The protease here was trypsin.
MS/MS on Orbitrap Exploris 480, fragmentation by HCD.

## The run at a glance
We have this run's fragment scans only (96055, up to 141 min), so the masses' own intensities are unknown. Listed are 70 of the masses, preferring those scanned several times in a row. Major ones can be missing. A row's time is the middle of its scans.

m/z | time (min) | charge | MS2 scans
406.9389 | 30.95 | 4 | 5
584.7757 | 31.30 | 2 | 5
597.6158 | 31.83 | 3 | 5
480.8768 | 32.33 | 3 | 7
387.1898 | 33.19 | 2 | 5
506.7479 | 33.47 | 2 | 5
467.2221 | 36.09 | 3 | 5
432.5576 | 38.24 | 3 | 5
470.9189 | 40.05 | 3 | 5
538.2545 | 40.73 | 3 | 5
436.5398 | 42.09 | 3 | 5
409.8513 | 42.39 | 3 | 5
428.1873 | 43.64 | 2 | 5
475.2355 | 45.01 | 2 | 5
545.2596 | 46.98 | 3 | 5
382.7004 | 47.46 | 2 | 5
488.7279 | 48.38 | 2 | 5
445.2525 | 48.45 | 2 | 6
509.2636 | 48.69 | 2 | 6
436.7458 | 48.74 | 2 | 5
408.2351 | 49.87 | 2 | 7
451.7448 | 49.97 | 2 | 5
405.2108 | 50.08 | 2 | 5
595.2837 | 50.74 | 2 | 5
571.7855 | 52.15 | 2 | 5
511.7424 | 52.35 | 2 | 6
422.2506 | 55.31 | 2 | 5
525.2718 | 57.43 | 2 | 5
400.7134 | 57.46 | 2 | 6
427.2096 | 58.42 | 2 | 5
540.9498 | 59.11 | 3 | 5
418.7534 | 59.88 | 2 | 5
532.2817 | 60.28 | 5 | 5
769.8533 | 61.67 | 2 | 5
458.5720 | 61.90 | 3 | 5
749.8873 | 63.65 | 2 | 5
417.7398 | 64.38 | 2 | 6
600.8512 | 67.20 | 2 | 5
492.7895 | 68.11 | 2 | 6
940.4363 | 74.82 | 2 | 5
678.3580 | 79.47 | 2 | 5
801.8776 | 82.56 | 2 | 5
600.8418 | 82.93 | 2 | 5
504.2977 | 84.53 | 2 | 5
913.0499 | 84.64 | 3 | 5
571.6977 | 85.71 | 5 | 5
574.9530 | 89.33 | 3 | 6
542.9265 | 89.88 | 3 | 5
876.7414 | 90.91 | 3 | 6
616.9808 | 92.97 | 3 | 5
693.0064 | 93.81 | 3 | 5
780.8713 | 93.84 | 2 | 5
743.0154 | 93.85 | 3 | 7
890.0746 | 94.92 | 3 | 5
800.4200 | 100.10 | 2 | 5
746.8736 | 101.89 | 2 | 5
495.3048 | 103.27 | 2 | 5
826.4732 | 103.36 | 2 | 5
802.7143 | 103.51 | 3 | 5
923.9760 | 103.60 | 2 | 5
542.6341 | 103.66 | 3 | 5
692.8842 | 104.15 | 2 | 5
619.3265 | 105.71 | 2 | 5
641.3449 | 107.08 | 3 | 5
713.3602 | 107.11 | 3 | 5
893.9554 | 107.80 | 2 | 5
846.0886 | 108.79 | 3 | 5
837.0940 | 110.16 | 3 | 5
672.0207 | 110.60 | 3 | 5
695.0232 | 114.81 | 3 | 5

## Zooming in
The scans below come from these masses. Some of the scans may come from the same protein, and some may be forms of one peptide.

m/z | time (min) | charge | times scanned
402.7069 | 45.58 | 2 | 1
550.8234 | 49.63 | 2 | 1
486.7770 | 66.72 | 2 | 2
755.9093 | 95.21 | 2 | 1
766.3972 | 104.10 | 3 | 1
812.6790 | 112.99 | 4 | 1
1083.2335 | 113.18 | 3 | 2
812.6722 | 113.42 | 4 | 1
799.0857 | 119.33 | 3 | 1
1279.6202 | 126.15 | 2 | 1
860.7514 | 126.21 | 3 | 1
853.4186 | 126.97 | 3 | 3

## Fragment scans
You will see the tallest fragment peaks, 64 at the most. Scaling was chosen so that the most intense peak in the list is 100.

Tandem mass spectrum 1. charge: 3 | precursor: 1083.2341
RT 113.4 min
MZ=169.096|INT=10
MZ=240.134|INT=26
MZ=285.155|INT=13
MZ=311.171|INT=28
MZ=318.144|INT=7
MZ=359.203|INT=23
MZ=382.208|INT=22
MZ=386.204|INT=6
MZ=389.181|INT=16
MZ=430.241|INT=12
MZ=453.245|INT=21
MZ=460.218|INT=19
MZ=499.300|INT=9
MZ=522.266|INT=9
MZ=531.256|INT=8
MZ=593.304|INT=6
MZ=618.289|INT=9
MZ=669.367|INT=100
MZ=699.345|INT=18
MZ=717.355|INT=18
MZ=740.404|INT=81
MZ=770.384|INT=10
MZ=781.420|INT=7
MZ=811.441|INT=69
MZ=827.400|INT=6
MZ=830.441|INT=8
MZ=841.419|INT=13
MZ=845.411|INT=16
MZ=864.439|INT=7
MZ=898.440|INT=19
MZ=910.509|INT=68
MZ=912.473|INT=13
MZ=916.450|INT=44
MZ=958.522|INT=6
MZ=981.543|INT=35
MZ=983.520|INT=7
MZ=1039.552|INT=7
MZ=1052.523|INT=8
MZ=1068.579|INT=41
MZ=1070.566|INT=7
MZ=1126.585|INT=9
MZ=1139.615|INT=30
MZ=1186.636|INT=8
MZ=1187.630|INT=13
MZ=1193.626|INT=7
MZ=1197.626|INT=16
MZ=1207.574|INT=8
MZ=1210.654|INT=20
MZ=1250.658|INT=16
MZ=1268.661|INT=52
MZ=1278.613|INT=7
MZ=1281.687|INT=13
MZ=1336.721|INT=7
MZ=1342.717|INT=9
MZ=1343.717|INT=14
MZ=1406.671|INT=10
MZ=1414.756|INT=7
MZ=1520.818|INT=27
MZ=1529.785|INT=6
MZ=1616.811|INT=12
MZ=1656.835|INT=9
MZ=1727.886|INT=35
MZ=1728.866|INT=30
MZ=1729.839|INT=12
Sequence: AGTPQYVQAPIAAPGYAAPAAAAASAVAAPAAAPSR
Chance of being right: 99%
Ions assigned:
mz,ion
359.20,y3
430.24,y4
669.37,y7
740.40,y8
811.44,y9
910.51,y10
981.54,y11
1068.58,y12
1139.62,y13
1210.65,y14
1281.69,y15
1520.82,y18
618.29,b6
717.36,b7
845.41,b8
916.45,b9
1126.59,b11
1197.63,b12
1268.66,b13
1656.84,b17
1727.89,b18
1193.63,y14-NH3
699.35,b7-H2O
827.40,b8-H2O
898.44,b9-H2O
1250.66,b13-H2O
169.10,int. AP
240.13,int. AAP
311.17,int. AAPA
318.14,int. PGY
382.21,int. PAAAA
389.18,int. PQY
453.25,int. PAAAAA
460.22,int. PGYAA
Probable second peptide in the scan: NGLTYSDAGVDIDAGNLLVEK (2+), giving b3 285.16, b4 386.20, y9 958.52, y11 1186.64, y13 1342.72

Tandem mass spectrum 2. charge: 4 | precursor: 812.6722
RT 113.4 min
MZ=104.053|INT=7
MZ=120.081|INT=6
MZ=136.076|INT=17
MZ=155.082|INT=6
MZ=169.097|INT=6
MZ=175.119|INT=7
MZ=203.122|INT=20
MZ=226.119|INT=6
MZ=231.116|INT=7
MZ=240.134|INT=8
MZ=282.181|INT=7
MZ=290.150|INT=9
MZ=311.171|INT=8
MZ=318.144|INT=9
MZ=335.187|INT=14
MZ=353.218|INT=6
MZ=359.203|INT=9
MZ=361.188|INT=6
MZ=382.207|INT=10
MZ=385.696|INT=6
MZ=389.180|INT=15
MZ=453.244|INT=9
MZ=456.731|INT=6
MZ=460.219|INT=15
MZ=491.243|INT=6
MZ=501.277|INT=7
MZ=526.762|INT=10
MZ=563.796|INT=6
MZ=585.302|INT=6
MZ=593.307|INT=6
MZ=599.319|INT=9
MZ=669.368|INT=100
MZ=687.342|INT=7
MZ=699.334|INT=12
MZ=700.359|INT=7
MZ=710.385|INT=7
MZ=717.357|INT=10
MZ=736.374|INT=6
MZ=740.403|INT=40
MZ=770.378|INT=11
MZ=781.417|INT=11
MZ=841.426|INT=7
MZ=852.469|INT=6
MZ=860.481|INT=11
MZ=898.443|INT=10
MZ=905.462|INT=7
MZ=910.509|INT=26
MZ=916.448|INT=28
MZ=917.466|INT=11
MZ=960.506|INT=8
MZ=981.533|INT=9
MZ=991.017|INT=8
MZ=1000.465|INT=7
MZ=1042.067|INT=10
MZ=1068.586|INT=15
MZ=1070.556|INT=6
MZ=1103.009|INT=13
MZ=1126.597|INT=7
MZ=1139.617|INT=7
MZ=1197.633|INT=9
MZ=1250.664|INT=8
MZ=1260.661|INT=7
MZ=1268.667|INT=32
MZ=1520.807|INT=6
Same neutral mass as scan 1, in a different charge state and at about the same time. Recurring here: that scan's b13, y3, y7, y8, y10, y12, y13 and y18.
Sequence: AGTPQYVQAPIAAPGYAAPAAAAASAVAAPAAAPSR
Chance of being right: 90%
Ions assigned:
mz,ion
175.12,y1
359.20,y3
501.28,y5
669.37,y7
335.19,y7++
740.40,y8
910.51,y10
1068.59,y12
1139.62,y13
1520.81,y18
717.36,b7
916.45,b9
1126.60,b11
1197.63,b12
1268.67,b13
898.44,b9-H2O
1250.66,b13-H2O
155.08,int. PG
169.10,int. AP
226.12,int. PQ
240.13,int. AAP
282.18,int. API
311.17,int. AAPA
318.14,int. PGY
353.22,int. APIA
382.21,int. PAAAA
389.18,int. PQY
453.24,int. PAAAAA
460.22,int. PGYAA
687.34,int. PQYVQA
136.08,imm Y

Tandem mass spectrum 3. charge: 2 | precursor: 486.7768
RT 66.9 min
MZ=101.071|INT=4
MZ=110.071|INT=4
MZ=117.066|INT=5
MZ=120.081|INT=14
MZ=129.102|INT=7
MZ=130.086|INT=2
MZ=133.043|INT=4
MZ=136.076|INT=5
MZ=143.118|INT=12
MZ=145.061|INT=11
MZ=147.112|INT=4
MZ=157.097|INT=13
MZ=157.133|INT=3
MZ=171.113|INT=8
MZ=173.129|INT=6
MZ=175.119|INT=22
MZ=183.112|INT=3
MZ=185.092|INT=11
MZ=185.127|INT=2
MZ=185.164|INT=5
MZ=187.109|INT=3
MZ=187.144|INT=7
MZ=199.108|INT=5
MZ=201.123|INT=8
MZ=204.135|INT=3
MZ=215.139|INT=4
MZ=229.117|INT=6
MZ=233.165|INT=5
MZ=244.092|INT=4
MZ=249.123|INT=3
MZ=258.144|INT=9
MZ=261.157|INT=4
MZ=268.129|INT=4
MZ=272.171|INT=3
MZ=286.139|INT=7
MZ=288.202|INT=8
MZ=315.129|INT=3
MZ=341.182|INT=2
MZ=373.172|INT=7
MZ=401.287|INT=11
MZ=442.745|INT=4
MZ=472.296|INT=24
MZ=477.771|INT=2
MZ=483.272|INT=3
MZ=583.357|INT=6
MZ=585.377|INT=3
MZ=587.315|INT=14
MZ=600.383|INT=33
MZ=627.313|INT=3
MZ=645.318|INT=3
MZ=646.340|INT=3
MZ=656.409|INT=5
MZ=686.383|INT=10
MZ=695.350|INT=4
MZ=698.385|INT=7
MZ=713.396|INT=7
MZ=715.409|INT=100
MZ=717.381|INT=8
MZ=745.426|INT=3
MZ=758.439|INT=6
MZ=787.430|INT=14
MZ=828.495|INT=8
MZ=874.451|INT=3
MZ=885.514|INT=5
Sequence: SGIDQALIR
Chance of being right: 99%
Ions assigned:
mz,ion
175.12,y1
288.20,y2
401.29,y3
600.38,y5
715.41,y6
828.50,y7
885.51,y8
145.06,b2
258.14,b3
373.17,b4
583.36,y5-NH3
698.39,y6-NH3
117.07,a2
477.77,parent-H2O++
143.12,int. GI-CO
157.13,int. AL-CO
171.11,int. GI
185.13,int. AL
201.12,int. ID-CO
229.12,int. ID
244.09,int. DQ
286.14,int. GID
315.13,int. DQA
101.07,imm Q

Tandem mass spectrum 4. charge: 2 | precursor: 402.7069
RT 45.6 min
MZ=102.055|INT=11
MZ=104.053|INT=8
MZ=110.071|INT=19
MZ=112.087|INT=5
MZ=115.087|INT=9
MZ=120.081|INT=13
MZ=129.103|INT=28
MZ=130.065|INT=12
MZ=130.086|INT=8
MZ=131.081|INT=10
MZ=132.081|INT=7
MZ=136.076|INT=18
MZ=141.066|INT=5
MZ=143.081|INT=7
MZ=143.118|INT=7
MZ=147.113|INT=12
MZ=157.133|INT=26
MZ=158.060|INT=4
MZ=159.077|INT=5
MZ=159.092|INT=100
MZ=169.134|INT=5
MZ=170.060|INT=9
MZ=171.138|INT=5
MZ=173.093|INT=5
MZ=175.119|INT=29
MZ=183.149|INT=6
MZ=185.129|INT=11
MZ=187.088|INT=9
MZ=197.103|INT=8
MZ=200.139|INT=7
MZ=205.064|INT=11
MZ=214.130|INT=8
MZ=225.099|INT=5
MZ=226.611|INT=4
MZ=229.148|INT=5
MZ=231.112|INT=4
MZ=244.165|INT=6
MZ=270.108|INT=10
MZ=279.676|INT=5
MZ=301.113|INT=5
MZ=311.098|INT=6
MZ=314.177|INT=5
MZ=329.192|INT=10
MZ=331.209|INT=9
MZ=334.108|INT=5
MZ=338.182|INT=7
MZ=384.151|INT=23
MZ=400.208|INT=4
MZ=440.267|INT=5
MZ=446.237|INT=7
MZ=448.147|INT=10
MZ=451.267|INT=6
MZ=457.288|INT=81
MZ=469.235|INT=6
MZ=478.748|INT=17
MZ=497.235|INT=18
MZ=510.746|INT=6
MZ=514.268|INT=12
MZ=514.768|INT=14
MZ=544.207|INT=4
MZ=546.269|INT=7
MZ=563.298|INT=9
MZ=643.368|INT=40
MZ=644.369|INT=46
Sequence: EAM(ox)KPGR
Chance of being right: 45%
Ions assigned:
mz,ion
175.12,y1
329.19,y3
457.29,y4
229.15,y4++
338.18,y6++
214.13,y2-H2O
102.06,a1
173.09,a2
104.05,imm M
112.09,imm R-NH3

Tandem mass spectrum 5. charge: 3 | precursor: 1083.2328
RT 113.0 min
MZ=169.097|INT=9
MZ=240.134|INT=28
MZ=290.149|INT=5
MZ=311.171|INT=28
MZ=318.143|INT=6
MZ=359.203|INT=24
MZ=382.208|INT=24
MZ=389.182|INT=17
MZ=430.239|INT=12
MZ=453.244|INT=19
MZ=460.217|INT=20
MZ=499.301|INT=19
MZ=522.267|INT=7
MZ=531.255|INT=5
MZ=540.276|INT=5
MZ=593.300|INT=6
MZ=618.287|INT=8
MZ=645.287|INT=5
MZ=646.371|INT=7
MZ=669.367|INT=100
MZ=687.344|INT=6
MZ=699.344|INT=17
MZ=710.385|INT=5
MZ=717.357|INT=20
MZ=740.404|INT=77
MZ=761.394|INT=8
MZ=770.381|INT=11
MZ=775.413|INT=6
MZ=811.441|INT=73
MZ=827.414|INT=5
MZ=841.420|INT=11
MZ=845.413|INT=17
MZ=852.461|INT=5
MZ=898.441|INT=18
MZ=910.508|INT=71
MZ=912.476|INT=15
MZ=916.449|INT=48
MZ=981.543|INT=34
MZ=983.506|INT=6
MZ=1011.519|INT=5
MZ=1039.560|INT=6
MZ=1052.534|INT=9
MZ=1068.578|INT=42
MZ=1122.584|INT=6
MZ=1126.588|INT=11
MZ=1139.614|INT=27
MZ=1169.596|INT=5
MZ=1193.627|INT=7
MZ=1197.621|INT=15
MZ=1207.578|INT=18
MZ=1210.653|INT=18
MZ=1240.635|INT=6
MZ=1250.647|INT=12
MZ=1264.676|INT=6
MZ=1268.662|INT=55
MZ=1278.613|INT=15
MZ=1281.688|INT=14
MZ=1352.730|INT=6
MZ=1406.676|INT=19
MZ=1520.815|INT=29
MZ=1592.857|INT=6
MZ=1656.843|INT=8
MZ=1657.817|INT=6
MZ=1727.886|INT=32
The same precursor as scan 1 and at about the same time. Shared peaks include scan 1's y9, y10, y11, y12, y13, y14, y15 and y18.
Sequence: AGTPQYVQAPIAAPGYAAPAAAAASAVAAPAAAPSR
Chance of being right: 99%
Ions assigned:
mz,ion
359.20,y3
430.24,y4
669.37,y7
740.40,y8
811.44,y9
910.51,y10
981.54,y11
1068.58,y12
1139.61,y13
1210.65,y14
1281.69,y15
1352.73,y16
1520.82,y18
618.29,b6
717.36,b7
845.41,b8
916.45,b9
1126.59,b11
1197.62,b12
1268.66,b13
1656.84,b17
1727.89,b18
1122.58,y13-NH3
1193.63,y14-NH3
699.34,b7-H2O
898.44,b9-H2O
1250.65,b13-H2O
169.10,int. AP
240.13,int. AAP
311.17,int. AAPA
318.14,int. PGY
382.21,int. PAAAA
389.18,int. PQY
453.24,int. PAAAAA
460.22,int. PGYAA
687.34,int. PQYVQA
Probable second peptide in the scan: VYGLDNVQAGEM(ox)VEFPGGIR (2+), giving y5 499.30, y7 775.41, y11 1207.58, y12 1278.61, y13 1406.68

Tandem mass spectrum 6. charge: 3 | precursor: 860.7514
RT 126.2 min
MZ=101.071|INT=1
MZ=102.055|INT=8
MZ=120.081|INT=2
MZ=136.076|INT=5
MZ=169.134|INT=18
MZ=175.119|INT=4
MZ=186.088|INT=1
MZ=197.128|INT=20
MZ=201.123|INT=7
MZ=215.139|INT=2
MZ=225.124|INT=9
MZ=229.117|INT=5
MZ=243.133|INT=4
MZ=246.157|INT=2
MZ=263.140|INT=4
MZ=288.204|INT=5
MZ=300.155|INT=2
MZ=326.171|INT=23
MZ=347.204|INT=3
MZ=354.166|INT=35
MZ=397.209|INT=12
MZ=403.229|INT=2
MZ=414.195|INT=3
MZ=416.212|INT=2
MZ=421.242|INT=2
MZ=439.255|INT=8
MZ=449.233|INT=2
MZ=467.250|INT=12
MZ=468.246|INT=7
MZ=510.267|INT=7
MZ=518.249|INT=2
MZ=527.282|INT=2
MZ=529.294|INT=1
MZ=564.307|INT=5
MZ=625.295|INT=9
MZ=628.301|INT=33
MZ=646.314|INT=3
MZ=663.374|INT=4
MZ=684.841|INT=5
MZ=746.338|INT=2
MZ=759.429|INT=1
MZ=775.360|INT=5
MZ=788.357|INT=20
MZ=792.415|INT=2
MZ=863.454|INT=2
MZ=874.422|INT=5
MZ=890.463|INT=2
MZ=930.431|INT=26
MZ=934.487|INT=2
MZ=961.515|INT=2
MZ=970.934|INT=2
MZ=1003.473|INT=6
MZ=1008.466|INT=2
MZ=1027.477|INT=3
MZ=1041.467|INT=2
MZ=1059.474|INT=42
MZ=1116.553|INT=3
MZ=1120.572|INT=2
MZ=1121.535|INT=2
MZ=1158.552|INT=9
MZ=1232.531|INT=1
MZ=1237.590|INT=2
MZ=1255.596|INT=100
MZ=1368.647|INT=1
Sequence: DLANILNETDLTEIEVEQDDLR + a sodium ion in place of a proton (+21.982 Da) (site open)
Chance of being right: 90%
Ions assigned:
mz,ion
175.12,y1
288.20,y2
403.23,y3
518.25,y4
646.31,y5
775.36,y6
874.42,y7
1003.47,y8
1116.55,y9
1368.65,y11
970.93,y16++
1027.48,y17++
229.12,b2
300.16,b3
414.20,b4
527.28,b5
628.30,y5-H2O
625.30,y10-H2O++
201.12,a2
101.07,imm Q
102.06,imm E

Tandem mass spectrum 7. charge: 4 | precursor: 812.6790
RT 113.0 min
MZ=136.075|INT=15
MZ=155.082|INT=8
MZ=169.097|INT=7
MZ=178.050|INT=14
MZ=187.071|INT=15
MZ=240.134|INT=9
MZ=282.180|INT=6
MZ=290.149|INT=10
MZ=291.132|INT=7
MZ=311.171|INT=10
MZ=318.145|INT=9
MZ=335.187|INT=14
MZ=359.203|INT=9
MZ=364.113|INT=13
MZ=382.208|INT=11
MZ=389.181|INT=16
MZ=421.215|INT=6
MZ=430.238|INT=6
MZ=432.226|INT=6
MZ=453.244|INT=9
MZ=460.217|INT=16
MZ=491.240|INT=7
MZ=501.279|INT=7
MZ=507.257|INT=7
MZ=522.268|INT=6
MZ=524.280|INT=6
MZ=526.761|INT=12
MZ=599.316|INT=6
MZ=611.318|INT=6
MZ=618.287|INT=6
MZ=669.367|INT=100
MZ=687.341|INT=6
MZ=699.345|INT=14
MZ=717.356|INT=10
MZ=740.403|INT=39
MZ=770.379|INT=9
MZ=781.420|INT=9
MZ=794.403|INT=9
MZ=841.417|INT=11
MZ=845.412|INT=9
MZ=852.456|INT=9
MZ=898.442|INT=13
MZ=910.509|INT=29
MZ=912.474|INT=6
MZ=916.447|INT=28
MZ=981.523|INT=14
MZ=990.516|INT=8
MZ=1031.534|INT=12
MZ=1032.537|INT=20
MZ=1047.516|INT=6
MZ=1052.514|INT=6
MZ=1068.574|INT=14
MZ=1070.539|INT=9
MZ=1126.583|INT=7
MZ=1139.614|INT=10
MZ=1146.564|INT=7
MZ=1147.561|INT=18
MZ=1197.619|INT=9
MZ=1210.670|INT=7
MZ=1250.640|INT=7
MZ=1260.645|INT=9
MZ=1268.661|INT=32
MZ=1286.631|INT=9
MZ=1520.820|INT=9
The same neutral mass as scan 1, at another charge and at about the same time. The peaks in common include that scan's y3, y4, y7, y8, y10, y12, y13 and y18.
Sequence: AGTPQYVQAPIAAPGYAAPAAAAASAVAAPAAAPSR
Chance of being right: 90%
Ions assigned:
mz,ion
359.20,y3
430.24,y4
501.28,y5
669.37,y7
335.19,y7++
740.40,y8
910.51,y10
1068.57,y12
1139.61,y13
1520.82,y18
990.52,y23++
618.29,b6
717.36,b7
845.41,b8
916.45,b9
1126.58,b11
1197.62,b12
1268.66,b13
699.35,b7-H2O
898.44,b9-H2O
1250.64,b13-H2O
155.08,int. PG
169.10,int. AP
240.13,int. AAP
282.18,int. API
311.17,int. AAPA
318.15,int. PGY
382.21,int. PAAAA
389.18,int. PQY
453.24,int. PAAAAA
460.22,int. PGYAA
687.34,int. PQYVQA
136.08,imm Y

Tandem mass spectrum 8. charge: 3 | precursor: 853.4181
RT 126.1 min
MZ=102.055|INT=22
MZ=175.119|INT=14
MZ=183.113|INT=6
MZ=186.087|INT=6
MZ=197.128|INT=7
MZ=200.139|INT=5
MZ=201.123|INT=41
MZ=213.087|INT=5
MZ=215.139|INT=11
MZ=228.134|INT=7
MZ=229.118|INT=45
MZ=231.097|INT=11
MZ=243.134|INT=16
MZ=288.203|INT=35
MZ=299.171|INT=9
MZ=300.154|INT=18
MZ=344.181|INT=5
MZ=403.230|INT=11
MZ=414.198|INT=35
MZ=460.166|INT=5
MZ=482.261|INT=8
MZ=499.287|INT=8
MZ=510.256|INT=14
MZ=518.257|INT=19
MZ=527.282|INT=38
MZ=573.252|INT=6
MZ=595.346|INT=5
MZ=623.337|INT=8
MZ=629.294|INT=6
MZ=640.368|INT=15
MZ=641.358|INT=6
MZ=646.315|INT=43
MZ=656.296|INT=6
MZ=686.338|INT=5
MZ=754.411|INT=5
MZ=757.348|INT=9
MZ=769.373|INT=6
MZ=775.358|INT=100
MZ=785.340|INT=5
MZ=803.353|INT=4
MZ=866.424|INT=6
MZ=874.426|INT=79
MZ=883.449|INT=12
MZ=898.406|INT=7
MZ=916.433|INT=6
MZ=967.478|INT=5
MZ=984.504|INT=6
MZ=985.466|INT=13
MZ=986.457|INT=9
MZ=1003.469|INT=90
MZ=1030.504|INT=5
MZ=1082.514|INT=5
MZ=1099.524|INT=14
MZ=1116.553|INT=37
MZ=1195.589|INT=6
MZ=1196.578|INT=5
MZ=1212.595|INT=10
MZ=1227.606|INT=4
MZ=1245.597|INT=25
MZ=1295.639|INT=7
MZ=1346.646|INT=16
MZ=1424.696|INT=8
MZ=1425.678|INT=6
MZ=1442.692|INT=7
Compared with scan 6, the neutral mass is about 22.00 Da lighter. Recurring here: that scan's y2, y3, y4, y5, y6, y7, y8 and y9. Moved by the same mass: scan 6's y11 to 1346.65.
Sequence: DLANILNETDLTEIEVEQDDLR
Chance of being right: 99%
Ions assigned:
mz,ion
175.12,y1
288.20,y2
403.23,y3
518.26,y4
646.32,y5
775.36,y6
874.43,y7
1003.47,y8
1116.55,y9
1245.60,y10
1346.65,y11
229.12,b2
300.15,b3
414.20,b4
527.28,b5
640.37,b6
754.41,b7
883.45,b8
984.50,b9
1099.52,b10
1442.69,b13
629.29,y5-NH3
757.35,y6-H2O
985.47,y8-H2O
510.26,b5-NH3
623.34,b6-NH3
866.42,b8-NH3
967.48,b9-NH3
1195.59,b11-NH3
1295.64,b12-H2O
1424.70,b13-H2O
1425.68,b13-NH3
201.12,a2
499.29,a5
186.09,int. AN
197.13,int. LT-H2O
200.14,int. NI-CO
213.09,int. ET-H2O
215.14,int. LT
228.13,int. NI
231.10,int. ET
243.13,int. EI
299.17,int. LAN
344.18,int. LTE
460.17,int. NETD
102.06,imm E

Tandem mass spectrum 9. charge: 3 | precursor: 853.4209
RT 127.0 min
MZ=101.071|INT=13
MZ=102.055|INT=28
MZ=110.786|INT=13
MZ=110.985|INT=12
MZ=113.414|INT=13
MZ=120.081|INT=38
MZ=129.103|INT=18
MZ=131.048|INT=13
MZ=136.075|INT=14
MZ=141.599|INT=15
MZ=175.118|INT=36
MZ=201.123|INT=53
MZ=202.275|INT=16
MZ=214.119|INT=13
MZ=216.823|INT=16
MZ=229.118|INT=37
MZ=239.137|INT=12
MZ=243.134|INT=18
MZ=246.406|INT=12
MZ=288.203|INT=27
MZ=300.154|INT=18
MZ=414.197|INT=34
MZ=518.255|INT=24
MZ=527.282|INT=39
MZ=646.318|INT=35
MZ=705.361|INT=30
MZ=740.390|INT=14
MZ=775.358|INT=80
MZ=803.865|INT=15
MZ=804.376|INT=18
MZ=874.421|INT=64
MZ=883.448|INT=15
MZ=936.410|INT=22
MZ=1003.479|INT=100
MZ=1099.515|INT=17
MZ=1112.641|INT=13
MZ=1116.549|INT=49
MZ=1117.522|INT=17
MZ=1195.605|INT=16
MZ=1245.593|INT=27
The same precursor as scan 8. Recurring here: scan 8's y1, y2, y4, y5, y6, y7, y9 and y10.
Sequence: DLANILNETDLTEIEVEQDDLR
Chance of being right: 99%
Ions assigned:
mz,ion
175.12,y1
288.20,y2
518.26,y4
646.32,y5
775.36,y6
874.42,y7
1116.55,y9
1245.59,y10
229.12,b2
300.15,b3
414.20,b4
527.28,b5
883.45,b8
1099.52,b10
201.12,a2
243.13,int. EI
101.07,imm Q
102.06,imm E

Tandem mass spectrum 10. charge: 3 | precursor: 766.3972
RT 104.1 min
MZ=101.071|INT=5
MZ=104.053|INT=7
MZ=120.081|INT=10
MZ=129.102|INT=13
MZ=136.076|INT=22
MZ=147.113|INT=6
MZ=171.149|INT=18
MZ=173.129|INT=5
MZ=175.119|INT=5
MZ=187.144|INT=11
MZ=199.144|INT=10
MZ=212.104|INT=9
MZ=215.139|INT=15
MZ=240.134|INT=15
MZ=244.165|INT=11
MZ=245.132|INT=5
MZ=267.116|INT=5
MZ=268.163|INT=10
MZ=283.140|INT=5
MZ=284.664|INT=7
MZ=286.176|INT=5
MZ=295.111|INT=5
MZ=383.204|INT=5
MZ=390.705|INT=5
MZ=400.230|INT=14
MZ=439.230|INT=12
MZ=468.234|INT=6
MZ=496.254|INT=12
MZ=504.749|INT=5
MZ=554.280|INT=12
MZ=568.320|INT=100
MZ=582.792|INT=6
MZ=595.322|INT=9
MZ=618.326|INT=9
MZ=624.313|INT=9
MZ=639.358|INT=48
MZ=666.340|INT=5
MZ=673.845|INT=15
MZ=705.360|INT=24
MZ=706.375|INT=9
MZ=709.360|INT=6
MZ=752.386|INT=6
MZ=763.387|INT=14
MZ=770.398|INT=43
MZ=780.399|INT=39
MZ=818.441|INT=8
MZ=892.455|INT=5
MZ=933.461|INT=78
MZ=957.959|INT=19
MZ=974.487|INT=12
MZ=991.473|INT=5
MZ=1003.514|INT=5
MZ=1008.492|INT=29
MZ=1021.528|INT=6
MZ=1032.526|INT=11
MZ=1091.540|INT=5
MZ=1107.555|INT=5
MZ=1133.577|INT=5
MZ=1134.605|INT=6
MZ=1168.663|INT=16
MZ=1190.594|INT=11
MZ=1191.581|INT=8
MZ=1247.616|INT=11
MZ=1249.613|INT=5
Sequence: NPANVVNAPMVGTVYMAPAPGAR
Chance of being right: 85%
Competing matches: PNANVVNAPMVGTVYMAPAPGAR 5%
The peaks leave doubt about the order of one residue pair.
Ions assigned (top candidate):
mz,ion
175.12,y1
400.23,y4
568.32,y6
284.66,y6++
639.36,y7
770.40,y8
933.46,y9
1032.53,y10
1133.58,y11
1190.59,y12
212.10,b2
283.14,b3
496.25,b5
595.32,b6
709.36,b7
780.40,b8
1008.49,b10
1107.56,b11
383.20,y4-NH3
892.46,y18-H2O++
991.47,b10-NH3
1247.62,b13-H2O
171.15,int. VV-CO
199.14,int. VV
240.13,int. APA
267.12,int. YM-CO
295.11,int. YM
104.05,imm M
136.08,imm Y

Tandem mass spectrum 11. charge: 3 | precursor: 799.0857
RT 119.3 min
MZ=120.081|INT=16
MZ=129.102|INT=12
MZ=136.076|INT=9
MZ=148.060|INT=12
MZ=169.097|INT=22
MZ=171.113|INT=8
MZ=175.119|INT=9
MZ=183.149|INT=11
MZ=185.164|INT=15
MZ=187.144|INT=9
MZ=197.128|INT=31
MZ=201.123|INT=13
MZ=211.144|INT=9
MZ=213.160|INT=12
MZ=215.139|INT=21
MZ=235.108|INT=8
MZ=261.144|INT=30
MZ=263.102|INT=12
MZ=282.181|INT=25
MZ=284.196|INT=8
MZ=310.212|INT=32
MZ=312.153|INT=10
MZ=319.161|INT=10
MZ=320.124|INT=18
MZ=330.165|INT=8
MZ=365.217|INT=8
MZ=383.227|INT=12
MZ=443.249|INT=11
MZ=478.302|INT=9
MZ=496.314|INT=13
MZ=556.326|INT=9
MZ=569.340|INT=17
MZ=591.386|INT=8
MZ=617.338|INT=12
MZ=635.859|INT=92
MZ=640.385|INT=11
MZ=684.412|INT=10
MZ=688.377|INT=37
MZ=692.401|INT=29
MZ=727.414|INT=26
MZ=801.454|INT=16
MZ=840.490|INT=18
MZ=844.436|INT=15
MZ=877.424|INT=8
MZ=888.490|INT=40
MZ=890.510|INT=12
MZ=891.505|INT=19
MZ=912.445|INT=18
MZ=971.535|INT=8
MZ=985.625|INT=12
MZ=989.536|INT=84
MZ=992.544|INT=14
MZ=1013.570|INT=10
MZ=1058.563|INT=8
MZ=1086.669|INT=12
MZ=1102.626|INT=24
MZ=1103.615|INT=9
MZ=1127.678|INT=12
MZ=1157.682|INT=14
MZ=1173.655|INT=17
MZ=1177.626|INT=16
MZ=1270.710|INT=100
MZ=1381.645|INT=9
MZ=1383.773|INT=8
Sequence: VTEILVDDGHPVEYGQALVVIE
Chance of being right: 90%
Ions assigned:
mz,ion
148.06,y1
261.14,y2
201.12,b2
330.17,b3
443.25,b4
912.45,b17++
312.15,b3-H2O
136.08,imm Y
Probable second peptide in the scan: ITLPAITSIANSLGAR (2+), giving y1 175.12, b2 215.14, b5 496.31, y6 617.34, y8 801.45, y9 888.49, y10 989.54, y11 1102.63, y12 1173.66, y13 1270.71

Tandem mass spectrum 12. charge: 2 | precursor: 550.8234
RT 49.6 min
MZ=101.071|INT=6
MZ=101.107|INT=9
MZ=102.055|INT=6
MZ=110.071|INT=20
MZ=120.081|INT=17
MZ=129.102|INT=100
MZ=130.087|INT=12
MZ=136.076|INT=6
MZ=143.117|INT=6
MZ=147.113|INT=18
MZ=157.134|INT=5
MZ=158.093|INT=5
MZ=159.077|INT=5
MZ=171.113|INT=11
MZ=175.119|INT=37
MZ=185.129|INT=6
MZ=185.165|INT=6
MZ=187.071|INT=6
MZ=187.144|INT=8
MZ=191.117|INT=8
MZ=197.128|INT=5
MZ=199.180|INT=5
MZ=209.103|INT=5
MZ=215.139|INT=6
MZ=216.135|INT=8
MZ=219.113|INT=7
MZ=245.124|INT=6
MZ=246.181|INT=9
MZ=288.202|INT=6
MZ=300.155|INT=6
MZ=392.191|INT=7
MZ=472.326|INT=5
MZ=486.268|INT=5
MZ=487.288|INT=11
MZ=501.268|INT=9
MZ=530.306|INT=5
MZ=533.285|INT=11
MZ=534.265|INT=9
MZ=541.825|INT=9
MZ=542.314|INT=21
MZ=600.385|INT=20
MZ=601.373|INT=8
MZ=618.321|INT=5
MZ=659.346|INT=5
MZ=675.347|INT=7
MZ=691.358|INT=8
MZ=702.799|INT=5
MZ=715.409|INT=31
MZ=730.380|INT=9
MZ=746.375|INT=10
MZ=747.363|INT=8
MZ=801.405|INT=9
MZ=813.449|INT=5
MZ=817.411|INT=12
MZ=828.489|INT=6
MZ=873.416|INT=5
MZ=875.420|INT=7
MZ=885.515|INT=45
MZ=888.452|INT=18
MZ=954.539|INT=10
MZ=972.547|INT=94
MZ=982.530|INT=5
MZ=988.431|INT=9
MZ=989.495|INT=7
Compared with scan 3, the neutral mass is about 128.09 Da heavier. The peaks in common include scan 3's y1, y2, y5, y6, y7 and y8. Shifted by that mass: scan 3's b4 to 501.27 (b5 here).
Sequence: KSGIDQALIR
Chance of being right: 99%
Ions assigned:
mz,ion
175.12,y1
288.20,y2
472.33,y4
600.39,y5
715.41,y6
828.49,y7
885.52,y8
972.55,y9
216.14,b2
501.27,b5
813.45,b8
158.09,y1-NH3
954.54,y9-H2O
101.11,a1
541.83,parent-H2O++
542.31,parent-NH3++
101.07,imm Q

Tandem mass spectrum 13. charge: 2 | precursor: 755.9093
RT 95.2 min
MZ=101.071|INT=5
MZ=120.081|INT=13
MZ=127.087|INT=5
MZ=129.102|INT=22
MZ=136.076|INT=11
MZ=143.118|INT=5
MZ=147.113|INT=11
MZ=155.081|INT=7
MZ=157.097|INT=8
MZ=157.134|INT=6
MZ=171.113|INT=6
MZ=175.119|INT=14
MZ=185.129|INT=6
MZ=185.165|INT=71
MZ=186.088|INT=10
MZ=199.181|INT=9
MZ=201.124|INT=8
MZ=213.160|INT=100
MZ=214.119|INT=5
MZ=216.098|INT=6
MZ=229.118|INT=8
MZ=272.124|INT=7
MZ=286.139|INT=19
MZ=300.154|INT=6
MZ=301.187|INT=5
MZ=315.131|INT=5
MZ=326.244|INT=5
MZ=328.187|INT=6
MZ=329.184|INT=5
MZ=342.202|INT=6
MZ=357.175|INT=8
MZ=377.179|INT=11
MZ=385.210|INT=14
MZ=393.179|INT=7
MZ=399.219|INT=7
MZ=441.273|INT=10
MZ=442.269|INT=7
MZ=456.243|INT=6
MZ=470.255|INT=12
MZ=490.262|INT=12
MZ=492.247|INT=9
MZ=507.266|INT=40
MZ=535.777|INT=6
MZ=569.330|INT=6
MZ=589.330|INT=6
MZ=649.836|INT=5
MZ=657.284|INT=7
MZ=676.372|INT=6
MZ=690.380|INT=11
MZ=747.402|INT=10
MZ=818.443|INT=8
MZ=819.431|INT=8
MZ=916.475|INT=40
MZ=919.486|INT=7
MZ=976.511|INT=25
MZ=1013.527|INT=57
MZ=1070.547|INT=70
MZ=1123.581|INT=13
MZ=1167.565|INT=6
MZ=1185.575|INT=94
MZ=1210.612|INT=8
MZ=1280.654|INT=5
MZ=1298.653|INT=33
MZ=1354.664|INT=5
Sequence: VLIDGPPETVLSDR
Chance of being right: 99%
Ions assigned:
mz,ion
175.12,y1
377.18,y3
490.26,y4
589.33,y5
690.38,y6
916.48,y8
1013.53,y9
507.27,y9++
1070.55,y10
535.78,y10++
1185.58,y11
1298.65,y12
649.84,y12++
213.16,b2
326.24,b3
441.27,b4
1167.57,y11-H2O
1280.65,y12-H2O
185.17,a2
747.40,parent-NH3++
127.09,int. GP-CO
155.08,int. GP
201.12,int. TV
229.12,int. ID
286.14,int. IDG
342.20,int. LID
Probable second peptide in the scan: GVGSSFGTAAAIVMDK (2+), giving y1 147.11, b2 157.10, b3 214.12, y3 393.18, y4 492.25, y6 676.37, y8 818.44, y9 919.49, y10 976.51, y11 1123.58, y12 1210.61, y14 1354.66

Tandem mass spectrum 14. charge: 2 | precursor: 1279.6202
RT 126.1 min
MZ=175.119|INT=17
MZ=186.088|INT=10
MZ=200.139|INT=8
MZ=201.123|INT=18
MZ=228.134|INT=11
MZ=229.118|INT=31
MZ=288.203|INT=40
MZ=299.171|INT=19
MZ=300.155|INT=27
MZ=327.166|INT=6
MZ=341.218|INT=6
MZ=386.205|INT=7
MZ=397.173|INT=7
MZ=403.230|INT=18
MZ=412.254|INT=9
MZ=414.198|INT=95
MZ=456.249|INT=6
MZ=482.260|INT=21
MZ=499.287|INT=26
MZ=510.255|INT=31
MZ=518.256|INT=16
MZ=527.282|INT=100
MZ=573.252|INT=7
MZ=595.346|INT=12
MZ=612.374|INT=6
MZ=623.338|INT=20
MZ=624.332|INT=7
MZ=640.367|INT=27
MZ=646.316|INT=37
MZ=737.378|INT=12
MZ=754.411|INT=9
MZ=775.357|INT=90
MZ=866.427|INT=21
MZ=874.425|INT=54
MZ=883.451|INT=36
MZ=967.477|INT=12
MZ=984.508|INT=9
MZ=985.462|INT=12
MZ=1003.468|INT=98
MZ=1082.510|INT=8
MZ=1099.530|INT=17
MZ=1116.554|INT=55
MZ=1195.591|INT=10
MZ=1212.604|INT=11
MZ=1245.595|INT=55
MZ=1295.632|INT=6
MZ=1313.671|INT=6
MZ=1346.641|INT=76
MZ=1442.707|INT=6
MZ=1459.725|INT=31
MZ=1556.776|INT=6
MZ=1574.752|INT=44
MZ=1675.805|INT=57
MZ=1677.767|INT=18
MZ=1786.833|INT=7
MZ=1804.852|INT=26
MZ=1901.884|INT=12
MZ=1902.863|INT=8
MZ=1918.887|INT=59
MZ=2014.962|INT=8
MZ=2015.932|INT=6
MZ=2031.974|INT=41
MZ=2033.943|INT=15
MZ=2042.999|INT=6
Same neutral mass as scan 8, at another charge and at about the same time. Shared peaks include that scan's y4, y5, y6, y7, y8, y9, y10 and y11.
Sequence: DLANILNETDLTEIEVEQDDLR
Chance of being right: 99%
Ions assigned:
mz,ion
175.12,y1
288.20,y2
403.23,y3
518.26,y4
646.32,y5
775.36,y6
874.43,y7
1003.47,y8
1116.55,y9
1245.60,y10
1346.64,y11
1459.73,y12
1574.75,y13
1675.81,y14
1804.85,y15
1918.89,y16
2031.97,y17
229.12,b2
300.16,b3
414.20,b4
527.28,b5
640.37,b6
754.41,b7
883.45,b8
984.51,b9
1099.53,b10
1212.60,b11
1442.71,b13
386.21,y3-NH3
985.46,y8-H2O
1786.83,y15-H2O
397.17,b4-NH3
510.26,b5-NH3
623.34,b6-NH3
737.38,b7-NH3
866.43,b8-NH3
967.48,b9-NH3
1195.59,b11-NH3
201.12,a2
499.29,a5
612.37,a6
186.09,int. AN
200.14,int. NI-CO
228.13,int. NI
299.17,int. LAN
341.22,int. NIL
412.25,int. LANI

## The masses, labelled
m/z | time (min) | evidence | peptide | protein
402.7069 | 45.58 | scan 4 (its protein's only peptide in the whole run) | EAM(ox)KPGR (only a guess) | Pyridine-nucleotide disulphide oxidoreductase (Q1M5B5), if the peptide is right (rests on one peptide)
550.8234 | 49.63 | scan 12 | KSGIDQALIR | accB1
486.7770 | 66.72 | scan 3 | SGIDQALIR | accB1
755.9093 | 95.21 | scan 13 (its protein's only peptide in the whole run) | VLIDGPPETVLSDR | ATP-binding ABC transporter (Q1M821) (rests on one peptide)
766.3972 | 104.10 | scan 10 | NPANVVNAPMVGTVYMAPAPGAR | accB1
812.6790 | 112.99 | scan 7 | AGTPQYVQAPIAAPGYAAPAAAAASAVAAPAAAPSR | accB1
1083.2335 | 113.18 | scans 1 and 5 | AGTPQYVQAPIAAPGYAAPAAAAASAVAAPAAAPSR | accB1
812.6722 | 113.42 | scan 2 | AGTPQYVQAPIAAPGYAAPAAAAASAVAAPAAAPSR | accB1
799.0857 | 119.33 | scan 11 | VTEILVDDGHPVEYGQALVVIE | accB1
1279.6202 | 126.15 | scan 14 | DLANILNETDLTEIEVEQDDLR | accB1
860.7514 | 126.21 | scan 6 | DLANILNETDLTEIEVEQDDLR plus a sodium ion in place of a proton (+21.982 Da), site not determined | accB1
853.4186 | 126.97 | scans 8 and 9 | DLANILNETDLTEIEVEQDDLR | accB1

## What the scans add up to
- Scans 1, 2, 3, 5, 6, 7, 8, 9, 10, 11, 12 and 14: 6 peptides of Biotin carboxyl carrier protein of acetyl-CoA carboxylase (accB1, Q1MHI2, Rhizobium johnstonii). These scans cover residues 5-36, 42-100 and 135-156 of its 156 residues.